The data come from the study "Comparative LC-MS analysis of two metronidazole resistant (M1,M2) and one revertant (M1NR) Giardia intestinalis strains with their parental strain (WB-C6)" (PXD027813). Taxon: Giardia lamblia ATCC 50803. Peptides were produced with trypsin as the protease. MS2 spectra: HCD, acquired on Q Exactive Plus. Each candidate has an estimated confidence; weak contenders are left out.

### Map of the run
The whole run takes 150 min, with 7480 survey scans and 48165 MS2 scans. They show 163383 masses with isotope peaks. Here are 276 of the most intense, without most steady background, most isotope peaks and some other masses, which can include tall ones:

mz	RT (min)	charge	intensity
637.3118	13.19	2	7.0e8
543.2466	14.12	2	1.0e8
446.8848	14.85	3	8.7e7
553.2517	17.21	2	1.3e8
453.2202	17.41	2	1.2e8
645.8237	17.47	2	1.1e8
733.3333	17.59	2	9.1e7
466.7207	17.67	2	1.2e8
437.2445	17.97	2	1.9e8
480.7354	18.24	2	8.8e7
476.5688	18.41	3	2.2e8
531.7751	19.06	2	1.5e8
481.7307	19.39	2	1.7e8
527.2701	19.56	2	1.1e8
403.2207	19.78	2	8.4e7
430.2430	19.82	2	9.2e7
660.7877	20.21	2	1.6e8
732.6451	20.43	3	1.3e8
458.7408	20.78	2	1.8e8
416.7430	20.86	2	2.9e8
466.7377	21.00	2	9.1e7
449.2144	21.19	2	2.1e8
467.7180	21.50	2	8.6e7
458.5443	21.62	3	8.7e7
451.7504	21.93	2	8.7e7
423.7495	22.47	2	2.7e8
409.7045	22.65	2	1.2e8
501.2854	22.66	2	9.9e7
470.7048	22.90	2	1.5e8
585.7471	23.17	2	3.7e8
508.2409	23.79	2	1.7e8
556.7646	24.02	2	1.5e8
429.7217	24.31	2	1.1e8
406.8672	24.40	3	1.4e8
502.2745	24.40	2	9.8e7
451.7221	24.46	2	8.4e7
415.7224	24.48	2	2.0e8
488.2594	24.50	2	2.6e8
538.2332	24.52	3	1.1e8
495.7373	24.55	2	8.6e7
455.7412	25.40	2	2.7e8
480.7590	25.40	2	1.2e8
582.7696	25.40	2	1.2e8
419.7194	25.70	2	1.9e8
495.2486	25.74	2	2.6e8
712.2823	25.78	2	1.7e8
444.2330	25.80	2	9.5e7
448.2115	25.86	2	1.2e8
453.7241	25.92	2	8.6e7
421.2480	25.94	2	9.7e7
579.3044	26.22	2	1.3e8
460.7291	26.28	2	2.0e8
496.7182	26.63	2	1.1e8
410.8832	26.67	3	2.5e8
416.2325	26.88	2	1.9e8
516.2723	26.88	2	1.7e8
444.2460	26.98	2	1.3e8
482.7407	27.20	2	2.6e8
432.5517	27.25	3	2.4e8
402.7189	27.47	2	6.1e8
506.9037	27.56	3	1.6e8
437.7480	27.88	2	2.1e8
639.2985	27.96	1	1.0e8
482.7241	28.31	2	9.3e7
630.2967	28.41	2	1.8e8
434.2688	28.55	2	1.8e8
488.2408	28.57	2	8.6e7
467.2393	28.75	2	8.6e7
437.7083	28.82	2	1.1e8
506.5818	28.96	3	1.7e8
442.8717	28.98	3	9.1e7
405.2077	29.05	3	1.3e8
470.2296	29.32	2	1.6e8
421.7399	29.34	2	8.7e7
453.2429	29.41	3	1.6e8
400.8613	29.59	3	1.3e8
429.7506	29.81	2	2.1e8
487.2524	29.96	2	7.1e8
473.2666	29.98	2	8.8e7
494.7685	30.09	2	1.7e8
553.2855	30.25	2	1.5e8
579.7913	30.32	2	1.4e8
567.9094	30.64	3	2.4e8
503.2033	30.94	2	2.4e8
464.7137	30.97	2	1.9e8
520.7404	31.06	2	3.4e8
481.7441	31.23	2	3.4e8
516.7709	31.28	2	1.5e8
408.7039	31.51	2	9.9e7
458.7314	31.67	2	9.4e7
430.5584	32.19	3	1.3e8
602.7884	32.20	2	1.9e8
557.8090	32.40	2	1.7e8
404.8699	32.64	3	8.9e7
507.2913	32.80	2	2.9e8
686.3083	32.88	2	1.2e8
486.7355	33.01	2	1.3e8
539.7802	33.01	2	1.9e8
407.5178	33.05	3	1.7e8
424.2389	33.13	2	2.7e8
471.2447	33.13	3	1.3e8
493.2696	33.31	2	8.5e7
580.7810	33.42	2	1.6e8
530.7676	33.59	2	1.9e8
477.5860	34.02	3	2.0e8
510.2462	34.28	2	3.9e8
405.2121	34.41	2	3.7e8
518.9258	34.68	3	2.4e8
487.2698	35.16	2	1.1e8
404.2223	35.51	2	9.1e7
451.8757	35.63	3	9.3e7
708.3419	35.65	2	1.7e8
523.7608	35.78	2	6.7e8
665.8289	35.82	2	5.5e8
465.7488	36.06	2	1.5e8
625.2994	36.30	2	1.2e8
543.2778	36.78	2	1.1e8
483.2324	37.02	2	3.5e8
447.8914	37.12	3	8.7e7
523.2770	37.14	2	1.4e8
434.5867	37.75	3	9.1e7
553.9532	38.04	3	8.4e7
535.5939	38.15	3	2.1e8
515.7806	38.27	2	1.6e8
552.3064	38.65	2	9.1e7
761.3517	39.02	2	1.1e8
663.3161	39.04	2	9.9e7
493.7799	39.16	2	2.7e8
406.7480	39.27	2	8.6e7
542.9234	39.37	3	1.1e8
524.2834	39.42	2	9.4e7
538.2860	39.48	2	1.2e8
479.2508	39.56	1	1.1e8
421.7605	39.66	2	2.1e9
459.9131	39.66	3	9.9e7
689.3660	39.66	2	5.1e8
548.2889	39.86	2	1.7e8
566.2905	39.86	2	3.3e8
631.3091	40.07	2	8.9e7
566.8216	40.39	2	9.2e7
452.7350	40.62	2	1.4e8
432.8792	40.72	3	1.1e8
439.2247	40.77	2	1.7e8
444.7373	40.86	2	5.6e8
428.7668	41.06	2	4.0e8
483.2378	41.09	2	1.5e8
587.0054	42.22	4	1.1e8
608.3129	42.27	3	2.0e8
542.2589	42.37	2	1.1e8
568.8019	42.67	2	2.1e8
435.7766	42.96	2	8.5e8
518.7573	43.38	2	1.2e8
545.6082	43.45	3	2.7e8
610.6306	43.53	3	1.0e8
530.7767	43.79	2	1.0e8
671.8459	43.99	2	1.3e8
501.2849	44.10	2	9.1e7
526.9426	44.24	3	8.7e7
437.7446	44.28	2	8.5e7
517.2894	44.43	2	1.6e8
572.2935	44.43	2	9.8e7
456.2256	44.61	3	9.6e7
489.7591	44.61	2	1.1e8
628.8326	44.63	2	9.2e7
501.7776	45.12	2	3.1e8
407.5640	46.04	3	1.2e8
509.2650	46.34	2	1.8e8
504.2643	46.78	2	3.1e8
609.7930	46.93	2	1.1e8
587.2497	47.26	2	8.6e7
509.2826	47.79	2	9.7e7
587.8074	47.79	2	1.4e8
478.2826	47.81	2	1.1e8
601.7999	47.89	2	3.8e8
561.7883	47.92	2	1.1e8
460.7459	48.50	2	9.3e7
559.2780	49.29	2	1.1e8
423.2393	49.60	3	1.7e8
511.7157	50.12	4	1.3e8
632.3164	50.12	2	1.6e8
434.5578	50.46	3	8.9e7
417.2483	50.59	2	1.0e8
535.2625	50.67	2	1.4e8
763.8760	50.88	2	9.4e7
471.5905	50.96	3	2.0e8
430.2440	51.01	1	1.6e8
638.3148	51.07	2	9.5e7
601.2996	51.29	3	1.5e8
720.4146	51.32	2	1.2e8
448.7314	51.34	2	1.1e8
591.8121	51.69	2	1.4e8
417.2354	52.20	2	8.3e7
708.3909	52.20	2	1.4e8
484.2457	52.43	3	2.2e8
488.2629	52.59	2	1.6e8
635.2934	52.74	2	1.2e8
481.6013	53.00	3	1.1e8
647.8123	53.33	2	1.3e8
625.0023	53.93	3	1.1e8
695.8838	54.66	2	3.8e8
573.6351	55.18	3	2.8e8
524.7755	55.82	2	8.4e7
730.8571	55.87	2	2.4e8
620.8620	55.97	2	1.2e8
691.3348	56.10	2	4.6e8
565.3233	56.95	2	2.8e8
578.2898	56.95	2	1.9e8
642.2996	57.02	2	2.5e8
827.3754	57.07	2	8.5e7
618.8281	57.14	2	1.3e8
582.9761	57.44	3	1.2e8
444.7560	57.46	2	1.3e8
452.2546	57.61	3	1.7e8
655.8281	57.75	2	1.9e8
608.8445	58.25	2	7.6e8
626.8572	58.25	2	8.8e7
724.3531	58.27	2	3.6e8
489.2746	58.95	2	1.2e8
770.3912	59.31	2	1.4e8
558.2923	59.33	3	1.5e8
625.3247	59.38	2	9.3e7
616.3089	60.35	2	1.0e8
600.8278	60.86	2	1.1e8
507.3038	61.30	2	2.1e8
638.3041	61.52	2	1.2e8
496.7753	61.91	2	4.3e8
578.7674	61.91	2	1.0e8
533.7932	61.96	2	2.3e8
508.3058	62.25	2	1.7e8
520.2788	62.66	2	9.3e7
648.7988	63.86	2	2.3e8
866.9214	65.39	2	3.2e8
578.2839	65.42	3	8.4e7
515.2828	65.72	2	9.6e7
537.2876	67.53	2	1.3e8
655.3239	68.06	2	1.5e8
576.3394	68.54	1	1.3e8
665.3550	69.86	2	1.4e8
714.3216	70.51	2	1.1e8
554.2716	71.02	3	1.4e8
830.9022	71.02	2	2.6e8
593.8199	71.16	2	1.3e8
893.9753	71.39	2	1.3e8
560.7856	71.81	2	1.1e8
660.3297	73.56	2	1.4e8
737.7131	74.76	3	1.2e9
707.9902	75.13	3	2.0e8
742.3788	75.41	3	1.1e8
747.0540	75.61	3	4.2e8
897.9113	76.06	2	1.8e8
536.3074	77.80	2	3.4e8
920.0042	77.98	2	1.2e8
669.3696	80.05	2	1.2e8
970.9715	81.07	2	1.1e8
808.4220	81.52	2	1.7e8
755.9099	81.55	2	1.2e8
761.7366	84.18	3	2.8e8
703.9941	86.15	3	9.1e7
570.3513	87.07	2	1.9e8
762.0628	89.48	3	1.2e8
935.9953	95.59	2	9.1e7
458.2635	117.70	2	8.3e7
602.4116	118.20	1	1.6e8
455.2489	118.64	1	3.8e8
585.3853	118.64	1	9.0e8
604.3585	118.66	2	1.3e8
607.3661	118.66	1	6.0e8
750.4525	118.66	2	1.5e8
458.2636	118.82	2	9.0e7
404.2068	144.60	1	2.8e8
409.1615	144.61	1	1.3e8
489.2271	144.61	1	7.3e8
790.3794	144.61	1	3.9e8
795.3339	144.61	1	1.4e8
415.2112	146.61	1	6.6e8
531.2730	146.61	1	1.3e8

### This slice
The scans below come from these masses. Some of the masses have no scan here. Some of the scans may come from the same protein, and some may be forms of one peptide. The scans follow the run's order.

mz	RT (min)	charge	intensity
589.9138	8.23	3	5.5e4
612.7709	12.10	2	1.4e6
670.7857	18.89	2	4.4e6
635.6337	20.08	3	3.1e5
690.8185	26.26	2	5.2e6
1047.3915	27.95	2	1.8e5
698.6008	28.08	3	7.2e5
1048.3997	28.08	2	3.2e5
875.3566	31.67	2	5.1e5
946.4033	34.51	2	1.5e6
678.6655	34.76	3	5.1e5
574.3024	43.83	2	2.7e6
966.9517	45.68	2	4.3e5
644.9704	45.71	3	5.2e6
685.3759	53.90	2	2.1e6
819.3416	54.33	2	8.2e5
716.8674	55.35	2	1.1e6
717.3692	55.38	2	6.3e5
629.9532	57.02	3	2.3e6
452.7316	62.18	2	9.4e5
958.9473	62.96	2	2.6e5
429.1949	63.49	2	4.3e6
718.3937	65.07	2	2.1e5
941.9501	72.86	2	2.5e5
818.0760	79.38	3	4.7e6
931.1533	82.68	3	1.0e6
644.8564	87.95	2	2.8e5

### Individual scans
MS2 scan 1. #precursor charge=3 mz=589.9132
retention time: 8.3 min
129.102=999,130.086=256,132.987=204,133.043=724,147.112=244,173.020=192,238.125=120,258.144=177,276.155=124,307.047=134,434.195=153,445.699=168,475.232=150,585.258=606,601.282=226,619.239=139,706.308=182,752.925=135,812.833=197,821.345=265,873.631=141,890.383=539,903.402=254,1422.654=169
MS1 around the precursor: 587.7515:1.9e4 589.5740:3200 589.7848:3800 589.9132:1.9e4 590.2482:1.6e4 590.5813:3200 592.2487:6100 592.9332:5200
First choice: KSC[Carbamidomethyl]VENC[Carbamidomethyl]PSNSNDEK
Confidence: 90%
Competing matches: none found
Interpreted peaks: 129.102 y1-18, 130.086 y1-17, 133.043 imm(C(cam)), 147.112 y1, 258.144 y2-18, 276.155 y2, 445.699 y8^2, 475.232 b4, 890.383 y8

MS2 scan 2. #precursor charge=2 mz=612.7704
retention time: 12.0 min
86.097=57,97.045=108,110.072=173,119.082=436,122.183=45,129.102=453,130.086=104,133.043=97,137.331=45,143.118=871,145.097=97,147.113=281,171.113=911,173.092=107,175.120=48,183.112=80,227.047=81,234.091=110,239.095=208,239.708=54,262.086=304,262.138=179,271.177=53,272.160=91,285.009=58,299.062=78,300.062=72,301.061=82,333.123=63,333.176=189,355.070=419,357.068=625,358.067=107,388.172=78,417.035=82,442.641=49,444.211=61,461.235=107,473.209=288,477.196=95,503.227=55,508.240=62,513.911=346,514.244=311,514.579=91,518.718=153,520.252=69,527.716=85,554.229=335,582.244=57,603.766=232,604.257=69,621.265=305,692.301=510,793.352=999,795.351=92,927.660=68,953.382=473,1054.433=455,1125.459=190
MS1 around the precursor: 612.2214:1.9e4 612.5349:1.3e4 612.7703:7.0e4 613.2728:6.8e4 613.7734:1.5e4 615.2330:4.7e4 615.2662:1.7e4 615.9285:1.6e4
First choice: VATC[Carbamidomethyl]TAC[Carbamidomethyl]QADK
Confidence: 99%
Competing matches: none found
Interpreted peaks: 129.102 y1-18, 130.086 y1-17, 133.043 imm(C(cam)), 143.118 a2, 145.097 int. AT-28, 147.113 y1, 171.113 b2, 173.092 int. AT, 234.091 int. TC[Carbamidomethyl]-28, 262.086 int. TC[Carbamidomethyl], 262.138 y2, 272.160 b3, 333.123 int. ATC[Carbamidomethyl], 333.176 y3, 388.172 y7-18^2, 444.211 y4-17, 461.235 y4, 477.196 y8^2, 518.718 y9-18^2, 527.716 y9^2, 554.229 y10-18^2, 603.766 precursor-18^2, 604.257 precursor-17^2, 621.265 y5, 692.301 y6, 793.352 y7, 953.382 y8, 1054.433 y9, 1125.459 y10

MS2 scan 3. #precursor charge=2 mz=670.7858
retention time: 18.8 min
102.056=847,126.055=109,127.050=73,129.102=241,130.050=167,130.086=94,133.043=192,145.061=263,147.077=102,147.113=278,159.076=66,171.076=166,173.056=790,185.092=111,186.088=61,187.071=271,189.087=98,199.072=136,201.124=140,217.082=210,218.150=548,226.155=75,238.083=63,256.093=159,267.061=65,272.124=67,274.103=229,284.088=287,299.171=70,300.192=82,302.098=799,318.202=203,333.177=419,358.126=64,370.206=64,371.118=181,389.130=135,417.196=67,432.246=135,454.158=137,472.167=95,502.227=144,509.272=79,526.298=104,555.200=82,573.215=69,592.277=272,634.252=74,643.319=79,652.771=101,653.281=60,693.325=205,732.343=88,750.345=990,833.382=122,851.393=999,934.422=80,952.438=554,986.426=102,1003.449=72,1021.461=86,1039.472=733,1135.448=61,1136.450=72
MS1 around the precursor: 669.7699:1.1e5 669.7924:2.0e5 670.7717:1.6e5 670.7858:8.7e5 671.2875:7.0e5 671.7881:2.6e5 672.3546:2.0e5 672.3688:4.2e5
First choice: DGESTTGTC[Carbamidomethyl]VDAK
Confidence: 99%
Competing matches: none found
Interpreted peaks: 102.056 imm(E), 129.102 y1-18, 130.086 y1-17, 133.043 imm(C(cam)), 145.061 a2, 147.113 y1, 159.076 int. TG, 171.076 int. ST-18, 173.056 b2, 187.071 int. GE, 189.087 int. ST, 199.072 int. ES-18, 201.124 y2-17, 217.082 int. ES, 218.150 y2, 274.103 a3, 284.088 b3-18, 302.098 b3, 333.177 y3, 371.118 b4-18, 389.130 b4, 417.196 y8-18^2, 432.246 y4, 472.167 b5-18, 573.215 b6-18, 592.277 y5, 693.325 y6, 750.345 y7, 833.382 y8-18, 851.393 y8, 934.422 y9-18, 952.438 y9, 1021.461 y10-18, 1039.472 y10

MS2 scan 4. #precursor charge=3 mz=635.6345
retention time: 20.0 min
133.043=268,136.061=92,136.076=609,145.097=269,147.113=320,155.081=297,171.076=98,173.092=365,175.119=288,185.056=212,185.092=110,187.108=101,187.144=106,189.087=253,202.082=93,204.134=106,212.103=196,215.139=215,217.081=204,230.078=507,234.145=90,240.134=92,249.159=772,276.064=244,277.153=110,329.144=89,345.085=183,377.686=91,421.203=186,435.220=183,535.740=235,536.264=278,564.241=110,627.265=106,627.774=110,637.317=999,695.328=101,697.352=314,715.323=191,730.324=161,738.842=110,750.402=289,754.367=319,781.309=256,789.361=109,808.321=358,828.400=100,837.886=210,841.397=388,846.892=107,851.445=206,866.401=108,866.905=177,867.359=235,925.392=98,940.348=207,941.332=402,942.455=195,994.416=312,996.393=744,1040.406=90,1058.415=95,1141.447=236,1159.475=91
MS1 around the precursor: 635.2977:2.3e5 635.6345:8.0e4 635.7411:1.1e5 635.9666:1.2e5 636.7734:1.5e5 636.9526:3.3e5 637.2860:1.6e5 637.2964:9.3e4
First choice: no reliable match

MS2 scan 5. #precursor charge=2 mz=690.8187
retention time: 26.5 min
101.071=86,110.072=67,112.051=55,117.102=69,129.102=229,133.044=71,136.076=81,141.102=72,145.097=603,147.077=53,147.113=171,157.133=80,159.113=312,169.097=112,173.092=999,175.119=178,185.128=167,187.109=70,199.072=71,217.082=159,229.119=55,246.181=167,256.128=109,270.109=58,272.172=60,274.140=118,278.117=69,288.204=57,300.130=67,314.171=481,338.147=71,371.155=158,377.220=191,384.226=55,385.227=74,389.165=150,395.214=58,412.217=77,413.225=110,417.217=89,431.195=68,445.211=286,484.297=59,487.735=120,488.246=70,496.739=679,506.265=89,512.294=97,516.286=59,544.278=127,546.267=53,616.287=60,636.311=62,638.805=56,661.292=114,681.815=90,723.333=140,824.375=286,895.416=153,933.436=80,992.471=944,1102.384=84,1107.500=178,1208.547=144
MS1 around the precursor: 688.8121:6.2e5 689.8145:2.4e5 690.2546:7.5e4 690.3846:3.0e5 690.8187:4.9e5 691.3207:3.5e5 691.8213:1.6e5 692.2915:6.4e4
First choice: TATDPATSC[Carbamidomethyl]VTEK
Confidence: 99%
Competing matches: none found
Interpreted peaks: 129.102 y1-18, 133.044 imm(C(cam)), 141.102 int. PA-28, 145.097 a2, 147.113 y1, 169.097 int. PA, 173.092 b2, 199.072 int. TD-18, 217.082 int. TD, 256.128 b3-18, 274.140 b3, 371.155 b4-18, 389.165 b4, 487.735 y9-18^2, 496.739 y9^2, 681.815 precursor-18^2, 723.333 y6, 824.375 y7, 895.416 y8, 992.471 y9, 1107.500 y10, 1208.547 y11

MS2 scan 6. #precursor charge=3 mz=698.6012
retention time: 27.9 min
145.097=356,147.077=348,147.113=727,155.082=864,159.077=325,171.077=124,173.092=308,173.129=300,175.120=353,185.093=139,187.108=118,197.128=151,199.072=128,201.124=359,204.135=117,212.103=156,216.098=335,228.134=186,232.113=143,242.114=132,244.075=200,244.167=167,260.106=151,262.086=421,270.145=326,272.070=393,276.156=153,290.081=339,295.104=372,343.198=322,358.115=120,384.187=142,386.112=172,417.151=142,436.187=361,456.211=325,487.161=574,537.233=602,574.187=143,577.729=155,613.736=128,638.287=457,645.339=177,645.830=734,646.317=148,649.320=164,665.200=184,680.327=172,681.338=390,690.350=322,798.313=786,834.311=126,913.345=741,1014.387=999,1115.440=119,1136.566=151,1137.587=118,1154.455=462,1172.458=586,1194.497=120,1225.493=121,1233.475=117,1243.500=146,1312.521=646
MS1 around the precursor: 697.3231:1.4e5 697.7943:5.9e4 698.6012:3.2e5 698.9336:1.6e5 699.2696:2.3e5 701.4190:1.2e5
First choice: EC[Carbamidomethyl]NTC[Carbamidomethyl]VSAGTTDC[Carbamidomethyl]TTC[Carbamidomethyl]EK
Confidence: 99%
Competing matches: none found
Interpreted peaks: 147.113 y1, 159.077 int. SA, 187.108 int. VS, 216.098 int. NT, 232.113 int. C[Carbamidomethyl]V-28, 260.106 int. C[Carbamidomethyl]V, 262.086 a2, 272.070 b2-18, 276.156 y2, 290.081 b2, 386.112 b3-18, 436.187 y3, 487.161 b4-18, 537.233 y4, 577.729 y10-18^2, 613.736 y11-17^2, 638.287 y5, 665.200 b5, 798.313 y6, 913.345 y7, 1014.387 y8, 1115.440 y9, 1154.455 y10-18, 1172.458 y10, 1225.493 y11-18, 1243.500 y11, 1312.521 y12-18

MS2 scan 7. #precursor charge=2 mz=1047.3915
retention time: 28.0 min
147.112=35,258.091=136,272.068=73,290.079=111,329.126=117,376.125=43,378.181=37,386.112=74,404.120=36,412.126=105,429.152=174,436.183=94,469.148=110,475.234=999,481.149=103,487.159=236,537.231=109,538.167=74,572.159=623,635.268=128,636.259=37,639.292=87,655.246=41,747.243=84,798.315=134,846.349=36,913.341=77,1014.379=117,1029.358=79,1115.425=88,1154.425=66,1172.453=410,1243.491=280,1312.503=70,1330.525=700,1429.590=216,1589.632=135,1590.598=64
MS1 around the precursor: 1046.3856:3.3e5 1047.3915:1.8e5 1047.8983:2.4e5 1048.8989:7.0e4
The same neutral mass as scan 6, at another charge and at about the same time. Recurring here: that scan's y3, y4, y6, y7, y8, y9, y10 and y11.
First choice: EC[Carbamidomethyl]NTC[Carbamidomethyl]VSAGTTDC[Carbamidomethyl]TTC[Carbamidomethyl]EK
Confidence: 90%
Competing matches: none found
Interpreted peaks: 147.112 y1, 272.068 b2-18, 290.079 b2, 376.125 a3, 386.112 b3-18, 404.120 b3, 436.183 y3, 487.159 b4-18, 537.231 y4, 747.243 b6-17, 798.315 y6, 913.341 y7, 1014.379 y8, 1115.425 y9, 1154.425 y10-18, 1172.453 y10, 1243.491 y11, 1312.503 y12-18, 1330.525 y12, 1429.590 y13, 1589.632 y14

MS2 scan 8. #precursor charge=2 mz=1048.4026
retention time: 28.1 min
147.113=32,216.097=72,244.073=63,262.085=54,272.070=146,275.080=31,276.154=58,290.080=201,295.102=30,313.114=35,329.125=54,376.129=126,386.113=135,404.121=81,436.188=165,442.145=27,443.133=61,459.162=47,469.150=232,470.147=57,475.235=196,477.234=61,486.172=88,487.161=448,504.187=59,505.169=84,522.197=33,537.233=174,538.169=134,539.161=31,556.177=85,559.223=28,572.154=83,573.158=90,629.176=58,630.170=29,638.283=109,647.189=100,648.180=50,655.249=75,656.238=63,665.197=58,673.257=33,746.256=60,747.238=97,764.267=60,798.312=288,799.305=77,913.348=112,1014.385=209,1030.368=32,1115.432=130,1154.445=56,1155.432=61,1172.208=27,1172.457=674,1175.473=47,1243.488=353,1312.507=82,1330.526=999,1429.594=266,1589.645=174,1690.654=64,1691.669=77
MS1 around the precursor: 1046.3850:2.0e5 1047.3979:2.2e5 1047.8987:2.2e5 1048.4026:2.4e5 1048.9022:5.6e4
First choice: EC[Carbamidomethyl]NTC[Carbamidomethyl]VSAGTTDC[Carbamidomethyl]TTC[Carbamidomethyl]EK selected as M+2
Confidence: 99%
Competing matches: none found
Interpreted peaks: 147.113 y1, 216.097 int. NT, 262.085 a2, 272.070 b2-18, 275.080 int. C[Carbamidomethyl]N, 276.154 y2, 290.080 b2, 376.129 a3, 386.113 b3-18, 404.121 b3, 436.188 y3, 487.161 b4-18, 505.169 b4, 537.233 y4, 638.283 y5, 647.189 b5-18, 648.180 b5-17, 665.197 b5, 746.256 b6-18, 747.238 b6-17, 764.267 b6, 798.312 y6, 913.348 y7, 1014.385 y8, 1115.432 y9, 1154.445 y10-18, 1155.432 y10-17, 1172.457 y10, 1243.488 y11, 1312.507 y12-18, 1330.526 y12, 1429.594 y13, 1589.645 y14, 1690.654 y15, 1691.669 y15+i

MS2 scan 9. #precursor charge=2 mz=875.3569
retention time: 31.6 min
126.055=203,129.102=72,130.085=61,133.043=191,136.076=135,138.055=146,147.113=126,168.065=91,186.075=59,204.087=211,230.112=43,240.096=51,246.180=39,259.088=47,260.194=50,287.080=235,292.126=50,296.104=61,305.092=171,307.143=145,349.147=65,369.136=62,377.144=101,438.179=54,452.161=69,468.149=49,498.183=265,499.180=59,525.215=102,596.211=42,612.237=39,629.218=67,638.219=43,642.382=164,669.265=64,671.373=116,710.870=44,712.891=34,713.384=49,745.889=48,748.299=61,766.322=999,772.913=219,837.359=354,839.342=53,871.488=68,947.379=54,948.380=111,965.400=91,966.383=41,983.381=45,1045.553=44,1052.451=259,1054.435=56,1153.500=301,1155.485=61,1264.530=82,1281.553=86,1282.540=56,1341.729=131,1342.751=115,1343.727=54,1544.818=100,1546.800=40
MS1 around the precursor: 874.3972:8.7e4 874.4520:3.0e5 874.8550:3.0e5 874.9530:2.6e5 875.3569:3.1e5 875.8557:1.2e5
First choice: GSC[Carbamidomethyl]YQTSQAPGSSMC[Carbamidomethyl]K selected as M+1
Confidence: 99%
Competing matches: none found
Interpreted peaks: 129.102 y1-18, 130.085 y1-17, 133.043 imm(C(cam)), 136.076 imm(Y), 147.113 y1, 230.112 int. QT, 287.080 b3-18, 292.126 int. YQ, 305.092 b3, 307.143 y2, 438.179 y3, 452.161 int. C[Carbamidomethyl]YQ, 468.149 b4, 525.215 y4, 596.211 b5, 612.237 y5, 669.265 y6, 748.299 y7-18, 766.322 y7, 837.359 y8, 948.380 y9-17, 965.400 y9, 983.381 b9, 1052.451 y10, 1153.500 y11, 1264.530 y12-17, 1281.553 y12

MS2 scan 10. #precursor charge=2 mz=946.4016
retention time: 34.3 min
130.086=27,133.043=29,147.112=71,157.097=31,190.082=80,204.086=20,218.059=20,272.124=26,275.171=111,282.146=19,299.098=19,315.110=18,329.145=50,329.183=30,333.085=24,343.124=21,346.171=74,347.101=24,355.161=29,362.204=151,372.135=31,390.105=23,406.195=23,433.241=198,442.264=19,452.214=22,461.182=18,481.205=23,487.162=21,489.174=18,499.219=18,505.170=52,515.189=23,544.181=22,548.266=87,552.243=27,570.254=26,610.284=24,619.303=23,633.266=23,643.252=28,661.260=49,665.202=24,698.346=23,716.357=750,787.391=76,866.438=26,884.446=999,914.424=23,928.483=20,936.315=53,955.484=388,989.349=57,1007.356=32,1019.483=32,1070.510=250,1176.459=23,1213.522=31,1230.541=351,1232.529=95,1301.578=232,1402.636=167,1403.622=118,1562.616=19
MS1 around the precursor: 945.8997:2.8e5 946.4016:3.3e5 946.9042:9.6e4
First choice: GVDGC[Carbamidomethyl]TAC[Carbamidomethyl]DAPAPADASGAK selected as M+1
Confidence: 99%
Competing matches: none found
Interpreted peaks: 130.086 y1-17, 133.043 imm(C(cam)), 147.112 y1, 157.097 b2, 218.059 int. GC[Carbamidomethyl], 272.124 b3, 275.171 y3, 329.145 b4, 333.085 int. DGC[Carbamidomethyl], 347.101 int. AC[Carbamidomethyl]D, 355.161 int. DAPA, 362.204 y4, 433.241 y5, 452.214 int. PAPAD, 461.182 a5, 489.174 b5, 548.266 y6, 619.303 y7, 633.266 a7, 643.252 b7-18, 661.260 b7, 698.346 y8-18, 716.357 y8, 787.391 y9, 866.438 y10-18, 884.446 y10, 936.315 b9, 955.484 y11, 989.349 b10-18, 1007.356 b10, 1070.510 y12, 1213.522 y13-17, 1230.541 y13, 1301.578 y14, 1402.636 y15

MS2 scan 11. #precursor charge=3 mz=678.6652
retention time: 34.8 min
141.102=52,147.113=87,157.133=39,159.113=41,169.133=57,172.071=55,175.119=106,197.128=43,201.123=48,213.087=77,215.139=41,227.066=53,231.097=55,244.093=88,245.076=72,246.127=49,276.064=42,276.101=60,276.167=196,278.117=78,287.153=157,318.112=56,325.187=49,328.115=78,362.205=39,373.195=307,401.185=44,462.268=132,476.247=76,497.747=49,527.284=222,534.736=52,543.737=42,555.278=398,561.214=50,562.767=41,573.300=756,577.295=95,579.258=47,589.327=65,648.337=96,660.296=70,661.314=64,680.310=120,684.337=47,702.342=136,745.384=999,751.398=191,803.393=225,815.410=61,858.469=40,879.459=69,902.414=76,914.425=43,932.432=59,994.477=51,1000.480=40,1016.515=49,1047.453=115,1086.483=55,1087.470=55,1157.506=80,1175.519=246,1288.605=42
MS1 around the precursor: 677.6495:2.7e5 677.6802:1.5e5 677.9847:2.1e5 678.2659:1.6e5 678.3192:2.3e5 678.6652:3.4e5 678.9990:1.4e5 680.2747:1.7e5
First choice: KVENTNEDSSAIPADSVTR selected as M+1
Confidence: 90%
Competing matches: none found
Interpreted peaks: 175.119 y1, 201.123 int. VT, 227.066 int. ED-18, 244.093 int. EN, 245.076 int. ED, 276.167 y2, 373.195 y7^2, 462.268 y4, 543.737 b10-18^2, 555.278 b5-17, 577.295 y5, 579.258 b11-18^2, 648.337 y6, 745.384 y7, 858.469 y8, 1157.506 b11-18, 1175.519 b11, 1288.605 b12

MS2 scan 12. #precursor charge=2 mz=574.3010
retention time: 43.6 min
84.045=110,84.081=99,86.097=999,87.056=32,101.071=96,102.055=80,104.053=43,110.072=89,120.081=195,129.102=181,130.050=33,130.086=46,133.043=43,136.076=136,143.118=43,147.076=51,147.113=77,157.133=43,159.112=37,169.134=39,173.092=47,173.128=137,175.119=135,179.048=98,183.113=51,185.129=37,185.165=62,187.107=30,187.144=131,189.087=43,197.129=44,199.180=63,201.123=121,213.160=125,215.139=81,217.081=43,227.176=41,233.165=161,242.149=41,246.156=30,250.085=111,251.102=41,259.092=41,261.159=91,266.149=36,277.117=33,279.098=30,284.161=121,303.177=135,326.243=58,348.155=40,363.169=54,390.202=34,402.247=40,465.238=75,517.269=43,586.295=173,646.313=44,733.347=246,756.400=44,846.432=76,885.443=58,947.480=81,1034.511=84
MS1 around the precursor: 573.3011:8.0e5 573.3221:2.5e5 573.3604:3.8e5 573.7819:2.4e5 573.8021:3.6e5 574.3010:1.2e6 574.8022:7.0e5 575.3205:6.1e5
First choice: ISTLSEDNLR
Confidence: 99%
Competing matches: none found
Interpreted peaks: 84.045 imm(E-18), 86.097 imm(L/I), 87.056 imm(N), 102.055 imm(E), 173.128 a2, 175.119 y1, 183.113 b2-18, 201.123 b2, 284.161 b3-18, 402.247 y3, 465.238 y8-18^2, 517.269 y4, 646.313 y5, 733.347 y6, 846.432 y7, 947.480 y8, 1034.511 y9

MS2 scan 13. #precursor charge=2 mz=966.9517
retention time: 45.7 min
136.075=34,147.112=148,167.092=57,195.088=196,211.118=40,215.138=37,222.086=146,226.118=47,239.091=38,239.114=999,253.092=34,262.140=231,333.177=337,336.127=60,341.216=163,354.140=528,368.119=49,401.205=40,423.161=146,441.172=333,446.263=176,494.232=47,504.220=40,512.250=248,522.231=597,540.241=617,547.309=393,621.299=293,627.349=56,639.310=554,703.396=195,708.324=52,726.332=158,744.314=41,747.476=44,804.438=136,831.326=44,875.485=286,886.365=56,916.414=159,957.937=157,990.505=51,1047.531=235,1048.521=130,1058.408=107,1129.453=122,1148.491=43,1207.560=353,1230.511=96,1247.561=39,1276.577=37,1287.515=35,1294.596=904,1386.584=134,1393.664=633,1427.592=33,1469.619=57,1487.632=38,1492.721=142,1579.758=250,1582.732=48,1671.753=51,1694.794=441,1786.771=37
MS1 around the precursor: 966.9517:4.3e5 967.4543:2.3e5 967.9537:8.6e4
First choice: THDSVVSC[Carbamidomethyl]GDATGVTLADK
Confidence: 99%
Competing matches: none found
Interpreted peaks: 147.112 y1, 211.118 a2, 215.138 int. TL, 239.114 b2, 253.092 int. HD, 262.140 y2, 333.177 y3, 336.127 b3-18, 354.140 b3, 401.205 int. DSVV, 423.161 b4-18, 441.172 b4, 446.263 y4, 522.231 b5-18, 540.241 b5, 547.309 y5, 621.299 b6-18, 639.310 b6, 703.396 y7, 708.324 b7-18, 726.332 b7, 744.314 b15^2, 804.438 y8, 875.485 y9, 886.365 b8, 916.414 y18^2, 957.937 precursor-18^2, 990.505 y10, 1047.531 y11, 1058.408 b10, 1129.453 b11, 1207.560 y12, 1230.511 b12, 1276.577 y13-18, 1287.515 b13, 1294.596 y13, 1386.584 b14, 1393.664 y14, 1469.619 b15-18, 1487.632 b15, 1492.721 y15, 1579.758 y16, 1582.732 b16-18, 1671.753 b17, 1694.794 y17, 1786.771 b18

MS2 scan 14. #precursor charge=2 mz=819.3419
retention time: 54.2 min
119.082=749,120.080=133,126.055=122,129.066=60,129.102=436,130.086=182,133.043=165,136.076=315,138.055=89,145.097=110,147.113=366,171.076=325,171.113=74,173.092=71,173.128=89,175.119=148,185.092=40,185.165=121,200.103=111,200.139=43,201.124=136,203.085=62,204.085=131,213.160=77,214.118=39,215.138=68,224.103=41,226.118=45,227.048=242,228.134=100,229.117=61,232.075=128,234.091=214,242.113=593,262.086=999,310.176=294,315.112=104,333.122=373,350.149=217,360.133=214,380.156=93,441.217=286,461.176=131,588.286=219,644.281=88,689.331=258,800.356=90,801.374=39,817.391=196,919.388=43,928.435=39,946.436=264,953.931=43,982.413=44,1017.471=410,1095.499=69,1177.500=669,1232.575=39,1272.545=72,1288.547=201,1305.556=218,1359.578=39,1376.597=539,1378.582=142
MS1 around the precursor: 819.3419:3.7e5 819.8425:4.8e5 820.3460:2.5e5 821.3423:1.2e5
First choice: TC[Carbamidomethyl]AQC[Carbamidomethyl]AEQTFMYK
Confidence: 99%
Competing matches: none found
Interpreted peaks: 120.080 imm(F), 129.102 y1-18, 130.086 y1-17, 133.043 imm(C(cam)), 136.076 imm(Y), 147.113 y1, 200.103 int. AQ, 232.075 int. C[Carbamidomethyl]A, 234.091 a2, 262.086 b2, 310.176 y2, 315.112 b3-18, 333.122 b3, 360.133 int. C[Carbamidomethyl]AQ, 441.217 y3, 588.286 y4, 644.281 y10-18^2, 689.331 y5, 800.356 y6-17, 817.391 y6, 946.436 y7, 1017.471 y8, 1177.500 y9, 1305.556 y10, 1359.578 y11-17, 1376.597 y11

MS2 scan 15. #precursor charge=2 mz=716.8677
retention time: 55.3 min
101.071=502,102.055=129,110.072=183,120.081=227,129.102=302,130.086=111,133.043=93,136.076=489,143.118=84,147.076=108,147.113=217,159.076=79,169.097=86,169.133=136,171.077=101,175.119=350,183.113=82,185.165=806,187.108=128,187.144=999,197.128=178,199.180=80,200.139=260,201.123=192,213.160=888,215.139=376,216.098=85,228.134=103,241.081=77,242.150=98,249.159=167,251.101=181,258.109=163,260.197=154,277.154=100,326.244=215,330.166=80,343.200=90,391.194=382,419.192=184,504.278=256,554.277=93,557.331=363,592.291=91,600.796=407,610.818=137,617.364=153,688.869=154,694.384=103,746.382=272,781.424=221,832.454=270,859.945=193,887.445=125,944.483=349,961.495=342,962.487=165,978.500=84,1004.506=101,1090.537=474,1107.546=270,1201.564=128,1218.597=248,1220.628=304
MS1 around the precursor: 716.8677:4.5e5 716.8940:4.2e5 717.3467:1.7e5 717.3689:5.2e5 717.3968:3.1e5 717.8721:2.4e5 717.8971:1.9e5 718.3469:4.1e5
First choice: TLQEENTLLSER
Confidence: 99%
Competing matches: none found
Interpreted peaks: 101.071 imm(Q), 102.055 imm(E), 175.119 y1, 187.144 a2, 197.128 b2-18, 215.139 b2, 330.166 int. LSE, 343.200 b3, 391.194 y3, 504.278 y4, 600.796 y10-18^2, 617.364 y5, 832.454 y7, 961.495 y8, 1090.537 y9, 1201.564 y10-17, 1218.597 y10

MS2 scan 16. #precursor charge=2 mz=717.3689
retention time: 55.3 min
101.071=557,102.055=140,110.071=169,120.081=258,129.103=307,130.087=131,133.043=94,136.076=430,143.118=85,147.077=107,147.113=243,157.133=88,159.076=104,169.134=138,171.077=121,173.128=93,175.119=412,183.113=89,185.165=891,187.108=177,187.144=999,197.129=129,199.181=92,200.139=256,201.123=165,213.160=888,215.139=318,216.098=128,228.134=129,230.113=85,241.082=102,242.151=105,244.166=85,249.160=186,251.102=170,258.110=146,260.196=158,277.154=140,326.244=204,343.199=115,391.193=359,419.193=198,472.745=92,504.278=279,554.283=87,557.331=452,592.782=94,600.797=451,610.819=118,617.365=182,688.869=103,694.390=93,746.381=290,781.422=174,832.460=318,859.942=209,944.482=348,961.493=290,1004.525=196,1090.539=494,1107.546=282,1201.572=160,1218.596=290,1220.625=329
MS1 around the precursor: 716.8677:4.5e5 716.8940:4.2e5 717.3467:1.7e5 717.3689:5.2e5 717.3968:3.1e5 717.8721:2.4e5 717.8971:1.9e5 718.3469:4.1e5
First choice: TLQEENTLLSER selected as M+1
Confidence: 99%
Competing matches: none found
Interpreted peaks: 101.071 imm(Q), 102.055 imm(E), 175.119 y1, 187.144 a2, 197.129 b2-18, 215.139 b2, 343.199 b3, 391.193 y3, 504.278 y4, 600.797 y10-18^2, 617.365 y5, 832.460 y7, 961.493 y8, 1090.539 y9, 1201.572 y10-17, 1218.596 y10

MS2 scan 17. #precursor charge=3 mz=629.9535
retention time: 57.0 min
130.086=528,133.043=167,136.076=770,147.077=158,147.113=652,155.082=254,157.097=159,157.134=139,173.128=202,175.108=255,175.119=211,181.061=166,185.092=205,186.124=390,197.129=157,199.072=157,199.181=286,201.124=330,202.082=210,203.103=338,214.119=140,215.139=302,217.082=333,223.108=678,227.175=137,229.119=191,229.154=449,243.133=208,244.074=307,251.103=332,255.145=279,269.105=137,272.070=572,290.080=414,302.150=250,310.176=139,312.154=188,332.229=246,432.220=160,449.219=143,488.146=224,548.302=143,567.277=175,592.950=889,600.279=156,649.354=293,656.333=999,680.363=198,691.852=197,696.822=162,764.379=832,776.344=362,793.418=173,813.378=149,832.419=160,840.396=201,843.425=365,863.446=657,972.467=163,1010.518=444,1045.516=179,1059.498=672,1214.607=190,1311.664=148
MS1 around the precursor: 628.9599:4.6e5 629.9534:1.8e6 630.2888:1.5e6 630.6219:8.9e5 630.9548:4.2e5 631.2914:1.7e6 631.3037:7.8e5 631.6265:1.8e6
First choice: EC[Carbamidomethyl]TDAPGFFVDTTDGKK
Confidence: 99%
Competing matches: none found
Interpreted peaks: 130.086 y1-17, 133.043 imm(C(cam)), 147.113 y1, 272.070 b2-18, 290.080 b2, 302.150 int. PGF, 332.229 y3, 449.219 int. PGFF, 488.146 b4-18, 548.302 y5, 649.354 y6, 656.333 y12^2, 691.852 y13^2, 764.379 y7, 863.446 y8, 1010.518 y9, 1214.607 y11, 1311.664 y12

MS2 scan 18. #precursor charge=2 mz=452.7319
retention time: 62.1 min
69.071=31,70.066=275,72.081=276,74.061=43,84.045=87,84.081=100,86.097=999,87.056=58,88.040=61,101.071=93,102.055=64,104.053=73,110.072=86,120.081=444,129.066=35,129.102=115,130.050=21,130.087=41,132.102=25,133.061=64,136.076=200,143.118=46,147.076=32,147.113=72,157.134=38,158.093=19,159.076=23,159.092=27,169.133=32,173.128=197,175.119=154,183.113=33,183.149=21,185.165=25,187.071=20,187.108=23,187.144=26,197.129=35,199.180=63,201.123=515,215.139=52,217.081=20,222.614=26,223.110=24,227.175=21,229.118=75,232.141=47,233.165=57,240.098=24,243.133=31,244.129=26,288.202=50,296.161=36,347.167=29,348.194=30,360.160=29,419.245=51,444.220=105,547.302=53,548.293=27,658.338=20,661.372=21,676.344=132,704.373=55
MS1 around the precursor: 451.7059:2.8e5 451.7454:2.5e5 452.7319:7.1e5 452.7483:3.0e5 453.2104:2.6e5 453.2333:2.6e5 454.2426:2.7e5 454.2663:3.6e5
First choice: DIEQMLR
Confidence: 98%
Competing matches: none found
Interpreted peaks: 84.045 imm(E-18), 86.097 imm(L/I), 88.040 a1, 101.071 imm(Q), 102.055 imm(E), 104.053 imm(M), 158.093 y1-17, 175.119 y1, 201.123 a2, 215.139 int. IE-28, 229.118 b2, 243.133 int. IE, 288.202 y2, 419.245 y3, 444.220 precursor-17^2, 547.302 y4, 658.338 y5-18, 676.344 y5

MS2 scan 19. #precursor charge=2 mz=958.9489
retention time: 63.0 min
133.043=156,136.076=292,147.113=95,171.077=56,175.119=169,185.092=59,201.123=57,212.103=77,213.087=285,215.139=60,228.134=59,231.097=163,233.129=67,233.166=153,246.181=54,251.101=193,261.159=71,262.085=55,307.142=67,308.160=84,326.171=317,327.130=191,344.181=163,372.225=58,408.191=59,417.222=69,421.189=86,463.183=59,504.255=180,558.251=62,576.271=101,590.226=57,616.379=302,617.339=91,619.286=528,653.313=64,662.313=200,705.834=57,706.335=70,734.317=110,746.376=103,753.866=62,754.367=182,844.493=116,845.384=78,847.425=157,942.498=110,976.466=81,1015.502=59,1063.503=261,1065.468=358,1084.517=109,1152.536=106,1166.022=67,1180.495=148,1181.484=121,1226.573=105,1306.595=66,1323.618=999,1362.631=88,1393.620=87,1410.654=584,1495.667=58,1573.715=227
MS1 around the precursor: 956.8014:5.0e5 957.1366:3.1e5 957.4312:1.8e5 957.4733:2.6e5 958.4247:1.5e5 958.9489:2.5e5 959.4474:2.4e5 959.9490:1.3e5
First choice: ETIYSPYSETELSNQR
Confidence: 99%
Competing matches: none found
Interpreted peaks: 136.076 imm(Y), 175.119 y1, 185.092 int. SP, 201.123 int. LS, 213.087 b2-18, 215.139 int. TI, 231.097 b2, 251.101 int. YS, 326.171 b3-18, 344.181 b3, 417.222 y3, 504.255 y4, 576.271 b5-18, 617.339 y5, 653.313 y11-18^2, 662.313 y11^2, 705.834 y12^2, 706.335 y12^2+i, 746.376 y6, 847.425 y7, 976.466 y8, 1063.503 y9, 1226.573 y10, 1306.595 y11-17, 1323.618 y11, 1393.620 y12-17, 1410.654 y12, 1573.715 y13

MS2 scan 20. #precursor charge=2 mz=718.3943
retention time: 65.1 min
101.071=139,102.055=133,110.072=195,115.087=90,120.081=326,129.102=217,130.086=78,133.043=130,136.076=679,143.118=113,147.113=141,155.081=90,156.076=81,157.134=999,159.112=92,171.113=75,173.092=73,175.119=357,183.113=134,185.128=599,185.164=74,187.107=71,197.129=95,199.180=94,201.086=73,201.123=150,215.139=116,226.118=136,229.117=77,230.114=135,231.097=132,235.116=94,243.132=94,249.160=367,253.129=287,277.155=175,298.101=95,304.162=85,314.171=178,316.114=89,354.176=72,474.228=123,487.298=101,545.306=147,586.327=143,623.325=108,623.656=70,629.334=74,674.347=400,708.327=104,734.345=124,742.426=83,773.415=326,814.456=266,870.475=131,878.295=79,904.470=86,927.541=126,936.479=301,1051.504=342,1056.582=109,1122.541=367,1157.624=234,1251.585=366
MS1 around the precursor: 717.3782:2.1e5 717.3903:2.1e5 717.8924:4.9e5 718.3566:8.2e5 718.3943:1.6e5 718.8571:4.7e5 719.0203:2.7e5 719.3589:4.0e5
First choice: YLTEINNVQALR selected as M+2
Confidence: 90%
Competing matches: none found
Interpreted peaks: 101.071 imm(Q), 102.055 imm(E), 136.076 imm(Y), 175.119 y1, 249.160 a2, 277.155 b2, 487.298 y4, 814.456 y7, 927.541 y8, 1056.582 y9, 1157.624 y10

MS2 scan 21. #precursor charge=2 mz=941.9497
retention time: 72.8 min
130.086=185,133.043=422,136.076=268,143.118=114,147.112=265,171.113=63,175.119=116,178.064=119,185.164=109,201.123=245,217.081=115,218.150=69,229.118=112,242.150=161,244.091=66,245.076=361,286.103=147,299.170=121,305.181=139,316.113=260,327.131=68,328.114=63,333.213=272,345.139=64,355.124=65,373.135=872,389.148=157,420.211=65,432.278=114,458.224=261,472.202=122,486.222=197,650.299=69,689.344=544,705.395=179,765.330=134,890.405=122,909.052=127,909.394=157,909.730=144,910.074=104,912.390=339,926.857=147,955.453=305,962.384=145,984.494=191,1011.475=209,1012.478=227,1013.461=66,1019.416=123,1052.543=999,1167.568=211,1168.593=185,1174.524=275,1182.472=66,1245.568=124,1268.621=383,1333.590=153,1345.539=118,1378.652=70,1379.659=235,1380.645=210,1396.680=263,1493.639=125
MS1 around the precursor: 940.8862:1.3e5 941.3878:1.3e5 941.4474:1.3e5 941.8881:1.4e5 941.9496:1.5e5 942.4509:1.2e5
First choice: DEAGIQTDPSYC[Carbamidomethyl]LVSVK selected as M+1
Confidence: 99%
Competing matches: none found
Interpreted peaks: 130.086 y1-17, 133.043 imm(C(cam)), 136.076 imm(Y), 143.118 int. GI-28, 147.112 y1, 171.113 int. GI, 217.081 a2, 242.150 int. IQ, 245.076 b2, 299.170 int. GIQ, 316.113 b3, 333.213 y3, 345.139 a4, 355.124 b4-18, 373.135 b4, 432.278 y4, 458.224 a5, 486.222 b5, 705.395 y6, 909.394 b9-18, 1052.543 y9, 1167.568 y10, 1268.621 y11, 1378.652 y12-18, 1379.659 y12-17, 1396.680 y12

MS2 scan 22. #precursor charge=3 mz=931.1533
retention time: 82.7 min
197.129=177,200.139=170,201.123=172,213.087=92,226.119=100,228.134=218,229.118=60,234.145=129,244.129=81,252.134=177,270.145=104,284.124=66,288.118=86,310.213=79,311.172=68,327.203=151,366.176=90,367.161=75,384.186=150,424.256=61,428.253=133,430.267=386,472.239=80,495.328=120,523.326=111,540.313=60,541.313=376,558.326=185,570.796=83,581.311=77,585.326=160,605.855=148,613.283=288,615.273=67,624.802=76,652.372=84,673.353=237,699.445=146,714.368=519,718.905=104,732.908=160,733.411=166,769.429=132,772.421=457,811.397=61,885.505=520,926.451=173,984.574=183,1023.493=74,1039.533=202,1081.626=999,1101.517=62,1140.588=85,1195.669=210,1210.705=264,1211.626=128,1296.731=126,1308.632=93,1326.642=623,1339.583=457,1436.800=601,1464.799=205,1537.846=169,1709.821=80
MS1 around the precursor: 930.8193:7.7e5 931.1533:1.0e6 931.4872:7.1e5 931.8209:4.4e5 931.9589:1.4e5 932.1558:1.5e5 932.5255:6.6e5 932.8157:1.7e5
First choice: DLDKIEPDLTADPATNPVIVDQPVSK selected as M+1
Confidence: 95%
Competing matches: none found
Interpreted peaks: 197.129 int. PV, 201.123 a2, 213.087 int. PD, 226.119 int. QP, 229.118 b2, 234.145 y2, 244.129 int. DK, 252.134 int. PAT-18, 270.145 int. PAT, 284.124 int. ADP, 288.118 int. TAD, 310.213 int. PVI, 311.172 int. NPV, 384.186 int. PATN, 424.256 int. NPVI, 430.267 y4, 472.239 b4, 540.313 y5-18, 541.313 y10^2, 558.326 y5, 570.796 b10^2, 585.326 b5, 613.283 int. PDLTAD, 652.372 int. PVIVDQ, 673.353 y6, 714.368 b6, 732.908 y14^2, 733.411 y14^2+i, 772.421 y7, 885.505 y8, 926.451 b8, 984.574 y9, 1039.533 b9, 1081.626 y10, 1140.588 b10, 1195.669 y11, 1211.626 b11, 1308.632 b12-18, 1326.642 b12, 1464.799 y14, 1709.821 b16

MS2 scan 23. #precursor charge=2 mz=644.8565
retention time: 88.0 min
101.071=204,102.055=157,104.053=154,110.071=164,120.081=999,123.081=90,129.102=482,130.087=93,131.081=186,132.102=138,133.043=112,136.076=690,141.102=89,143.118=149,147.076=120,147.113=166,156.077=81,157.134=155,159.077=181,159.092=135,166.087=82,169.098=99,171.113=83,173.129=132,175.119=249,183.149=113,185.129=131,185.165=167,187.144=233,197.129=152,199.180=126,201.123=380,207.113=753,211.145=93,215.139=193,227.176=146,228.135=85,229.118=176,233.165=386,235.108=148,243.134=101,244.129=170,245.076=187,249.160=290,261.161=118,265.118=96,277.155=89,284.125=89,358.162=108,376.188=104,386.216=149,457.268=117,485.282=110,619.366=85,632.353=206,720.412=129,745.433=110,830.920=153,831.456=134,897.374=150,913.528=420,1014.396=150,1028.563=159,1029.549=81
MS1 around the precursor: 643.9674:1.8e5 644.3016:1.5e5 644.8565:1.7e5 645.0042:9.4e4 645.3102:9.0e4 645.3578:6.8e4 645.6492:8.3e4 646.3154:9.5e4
First choice: FLDPALFVGPGR
Confidence: 99%
Competing matches: none found
Interpreted peaks: 120.081 imm(F), 175.119 y1, 233.165 a2, 261.161 b2, 284.125 int. DPA, 376.188 b3, 386.216 y4, 457.268 y9^2, 485.282 y5, 632.353 y6, 745.433 y7, 913.528 y9, 1028.563 y10

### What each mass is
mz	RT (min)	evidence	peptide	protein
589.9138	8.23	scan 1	KSC[Carbamidomethyl]VENC[Carbamidomethyl]PSNSNDEK	VSP (A8BEU2)
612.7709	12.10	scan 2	VATC[Carbamidomethyl]TAC[Carbamidomethyl]QADK	VSP (A8BEU2)
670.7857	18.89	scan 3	DGESTTGTC[Carbamidomethyl]VDAK	VSP (A8BEU2)
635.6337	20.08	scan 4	unassigned	-
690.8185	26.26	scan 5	TATDPATSC[Carbamidomethyl]VTEK	VSP (A8BEU2)
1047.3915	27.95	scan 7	EC[Carbamidomethyl]NTC[Carbamidomethyl]VSAGTTDC[Carbamidomethyl]TTC[Carbamidomethyl]EK	VSP (A8BEU2)
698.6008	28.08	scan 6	EC[Carbamidomethyl]NTC[Carbamidomethyl]VSAGTTDC[Carbamidomethyl]TTC[Carbamidomethyl]EK	VSP (A8BEU2)
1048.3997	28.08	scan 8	EC[Carbamidomethyl]NTC[Carbamidomethyl]VSAGTTDC[Carbamidomethyl]TTC[Carbamidomethyl]EK selected as M+2	VSP (A8BEU2)
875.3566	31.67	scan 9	GSC[Carbamidomethyl]YQTSQAPGSSMC[Carbamidomethyl]K selected as M+1	VSP (A8BEU2)
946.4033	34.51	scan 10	GVDGC[Carbamidomethyl]TAC[Carbamidomethyl]DAPAPADASGAK selected as M+1	VSP (A8BEU2)
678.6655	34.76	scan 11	KVENTNEDSSAIPADSVTR selected as M+1	Ankyrin repeat protein 1 (A8BHX8)
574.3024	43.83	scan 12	ISTLSEDNLR	Ankyrin repeat protein 1 (A8BHX8)
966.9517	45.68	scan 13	THDSVVSC[Carbamidomethyl]GDATGVTLADK	VSP (A8BEU2)
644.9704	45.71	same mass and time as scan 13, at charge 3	THDSVVSC[Carbamidomethyl]GDATGVTLADK	VSP (A8BEU2)
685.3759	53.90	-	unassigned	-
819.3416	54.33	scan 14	TC[Carbamidomethyl]AQC[Carbamidomethyl]AEQTFMYK	VSP (A8BEU2)
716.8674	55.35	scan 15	TLQEENTLLSER	Ankyrin repeat protein 1 (A8BHX8)
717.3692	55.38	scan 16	TLQEENTLLSER selected as M+1	Ankyrin repeat protein 1 (A8BHX8)
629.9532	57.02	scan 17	EC[Carbamidomethyl]TDAPGFFVDTTDGKK	VSP (A8BEU2)
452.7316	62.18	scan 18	DIEQMLR	PX domain-containing protein (A8B343)
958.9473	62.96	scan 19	ETIYSPYSETELSNQR	PX domain-containing protein (A8B343)
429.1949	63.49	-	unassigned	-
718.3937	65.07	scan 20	YLTEINNVQALR selected as M+2	PX domain-containing protein (A8B343)
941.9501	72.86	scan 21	DEAGIQTDPSYC[Carbamidomethyl]LVSVK selected as M+1	Ankyrin repeat protein 1 (A8BHX8)
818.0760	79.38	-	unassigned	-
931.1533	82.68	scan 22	DLDKIEPDLTADPATNPVIVDQPVSK selected as M+1	PX domain-containing protein (A8B343)
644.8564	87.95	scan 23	FLDPALFVGPGR	PX domain-containing protein (A8B343)

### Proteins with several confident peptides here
- Scans 1, 2, 3, 5, 6, 7, 8, 9, 10, 13, 14 and 17: 10 peptides of VSP (GL50803_00137617, A8BEU2). These scans cover residues 85-113, 138-156, 160-190, 194-223, 254-266, 280-297 and 320-334 of its 734 residues.
- Scans 11, 12, 15, 16 and 21: 4 peptides of Ankyrin repeat protein 1 (GL50803_005881, A8BHX8). These scans cover residues 470-479, 486-497, 500-518 and 536-552 of its 1179 residues.
- Scans 18, 19, 20, 22 and 23: 5 peptides of PX domain-containing protein (GL50803_007723, A8B343). These scans cover residues 76-87, 190-196, 353-378, 456-471 and 668-679 of its 702 residues.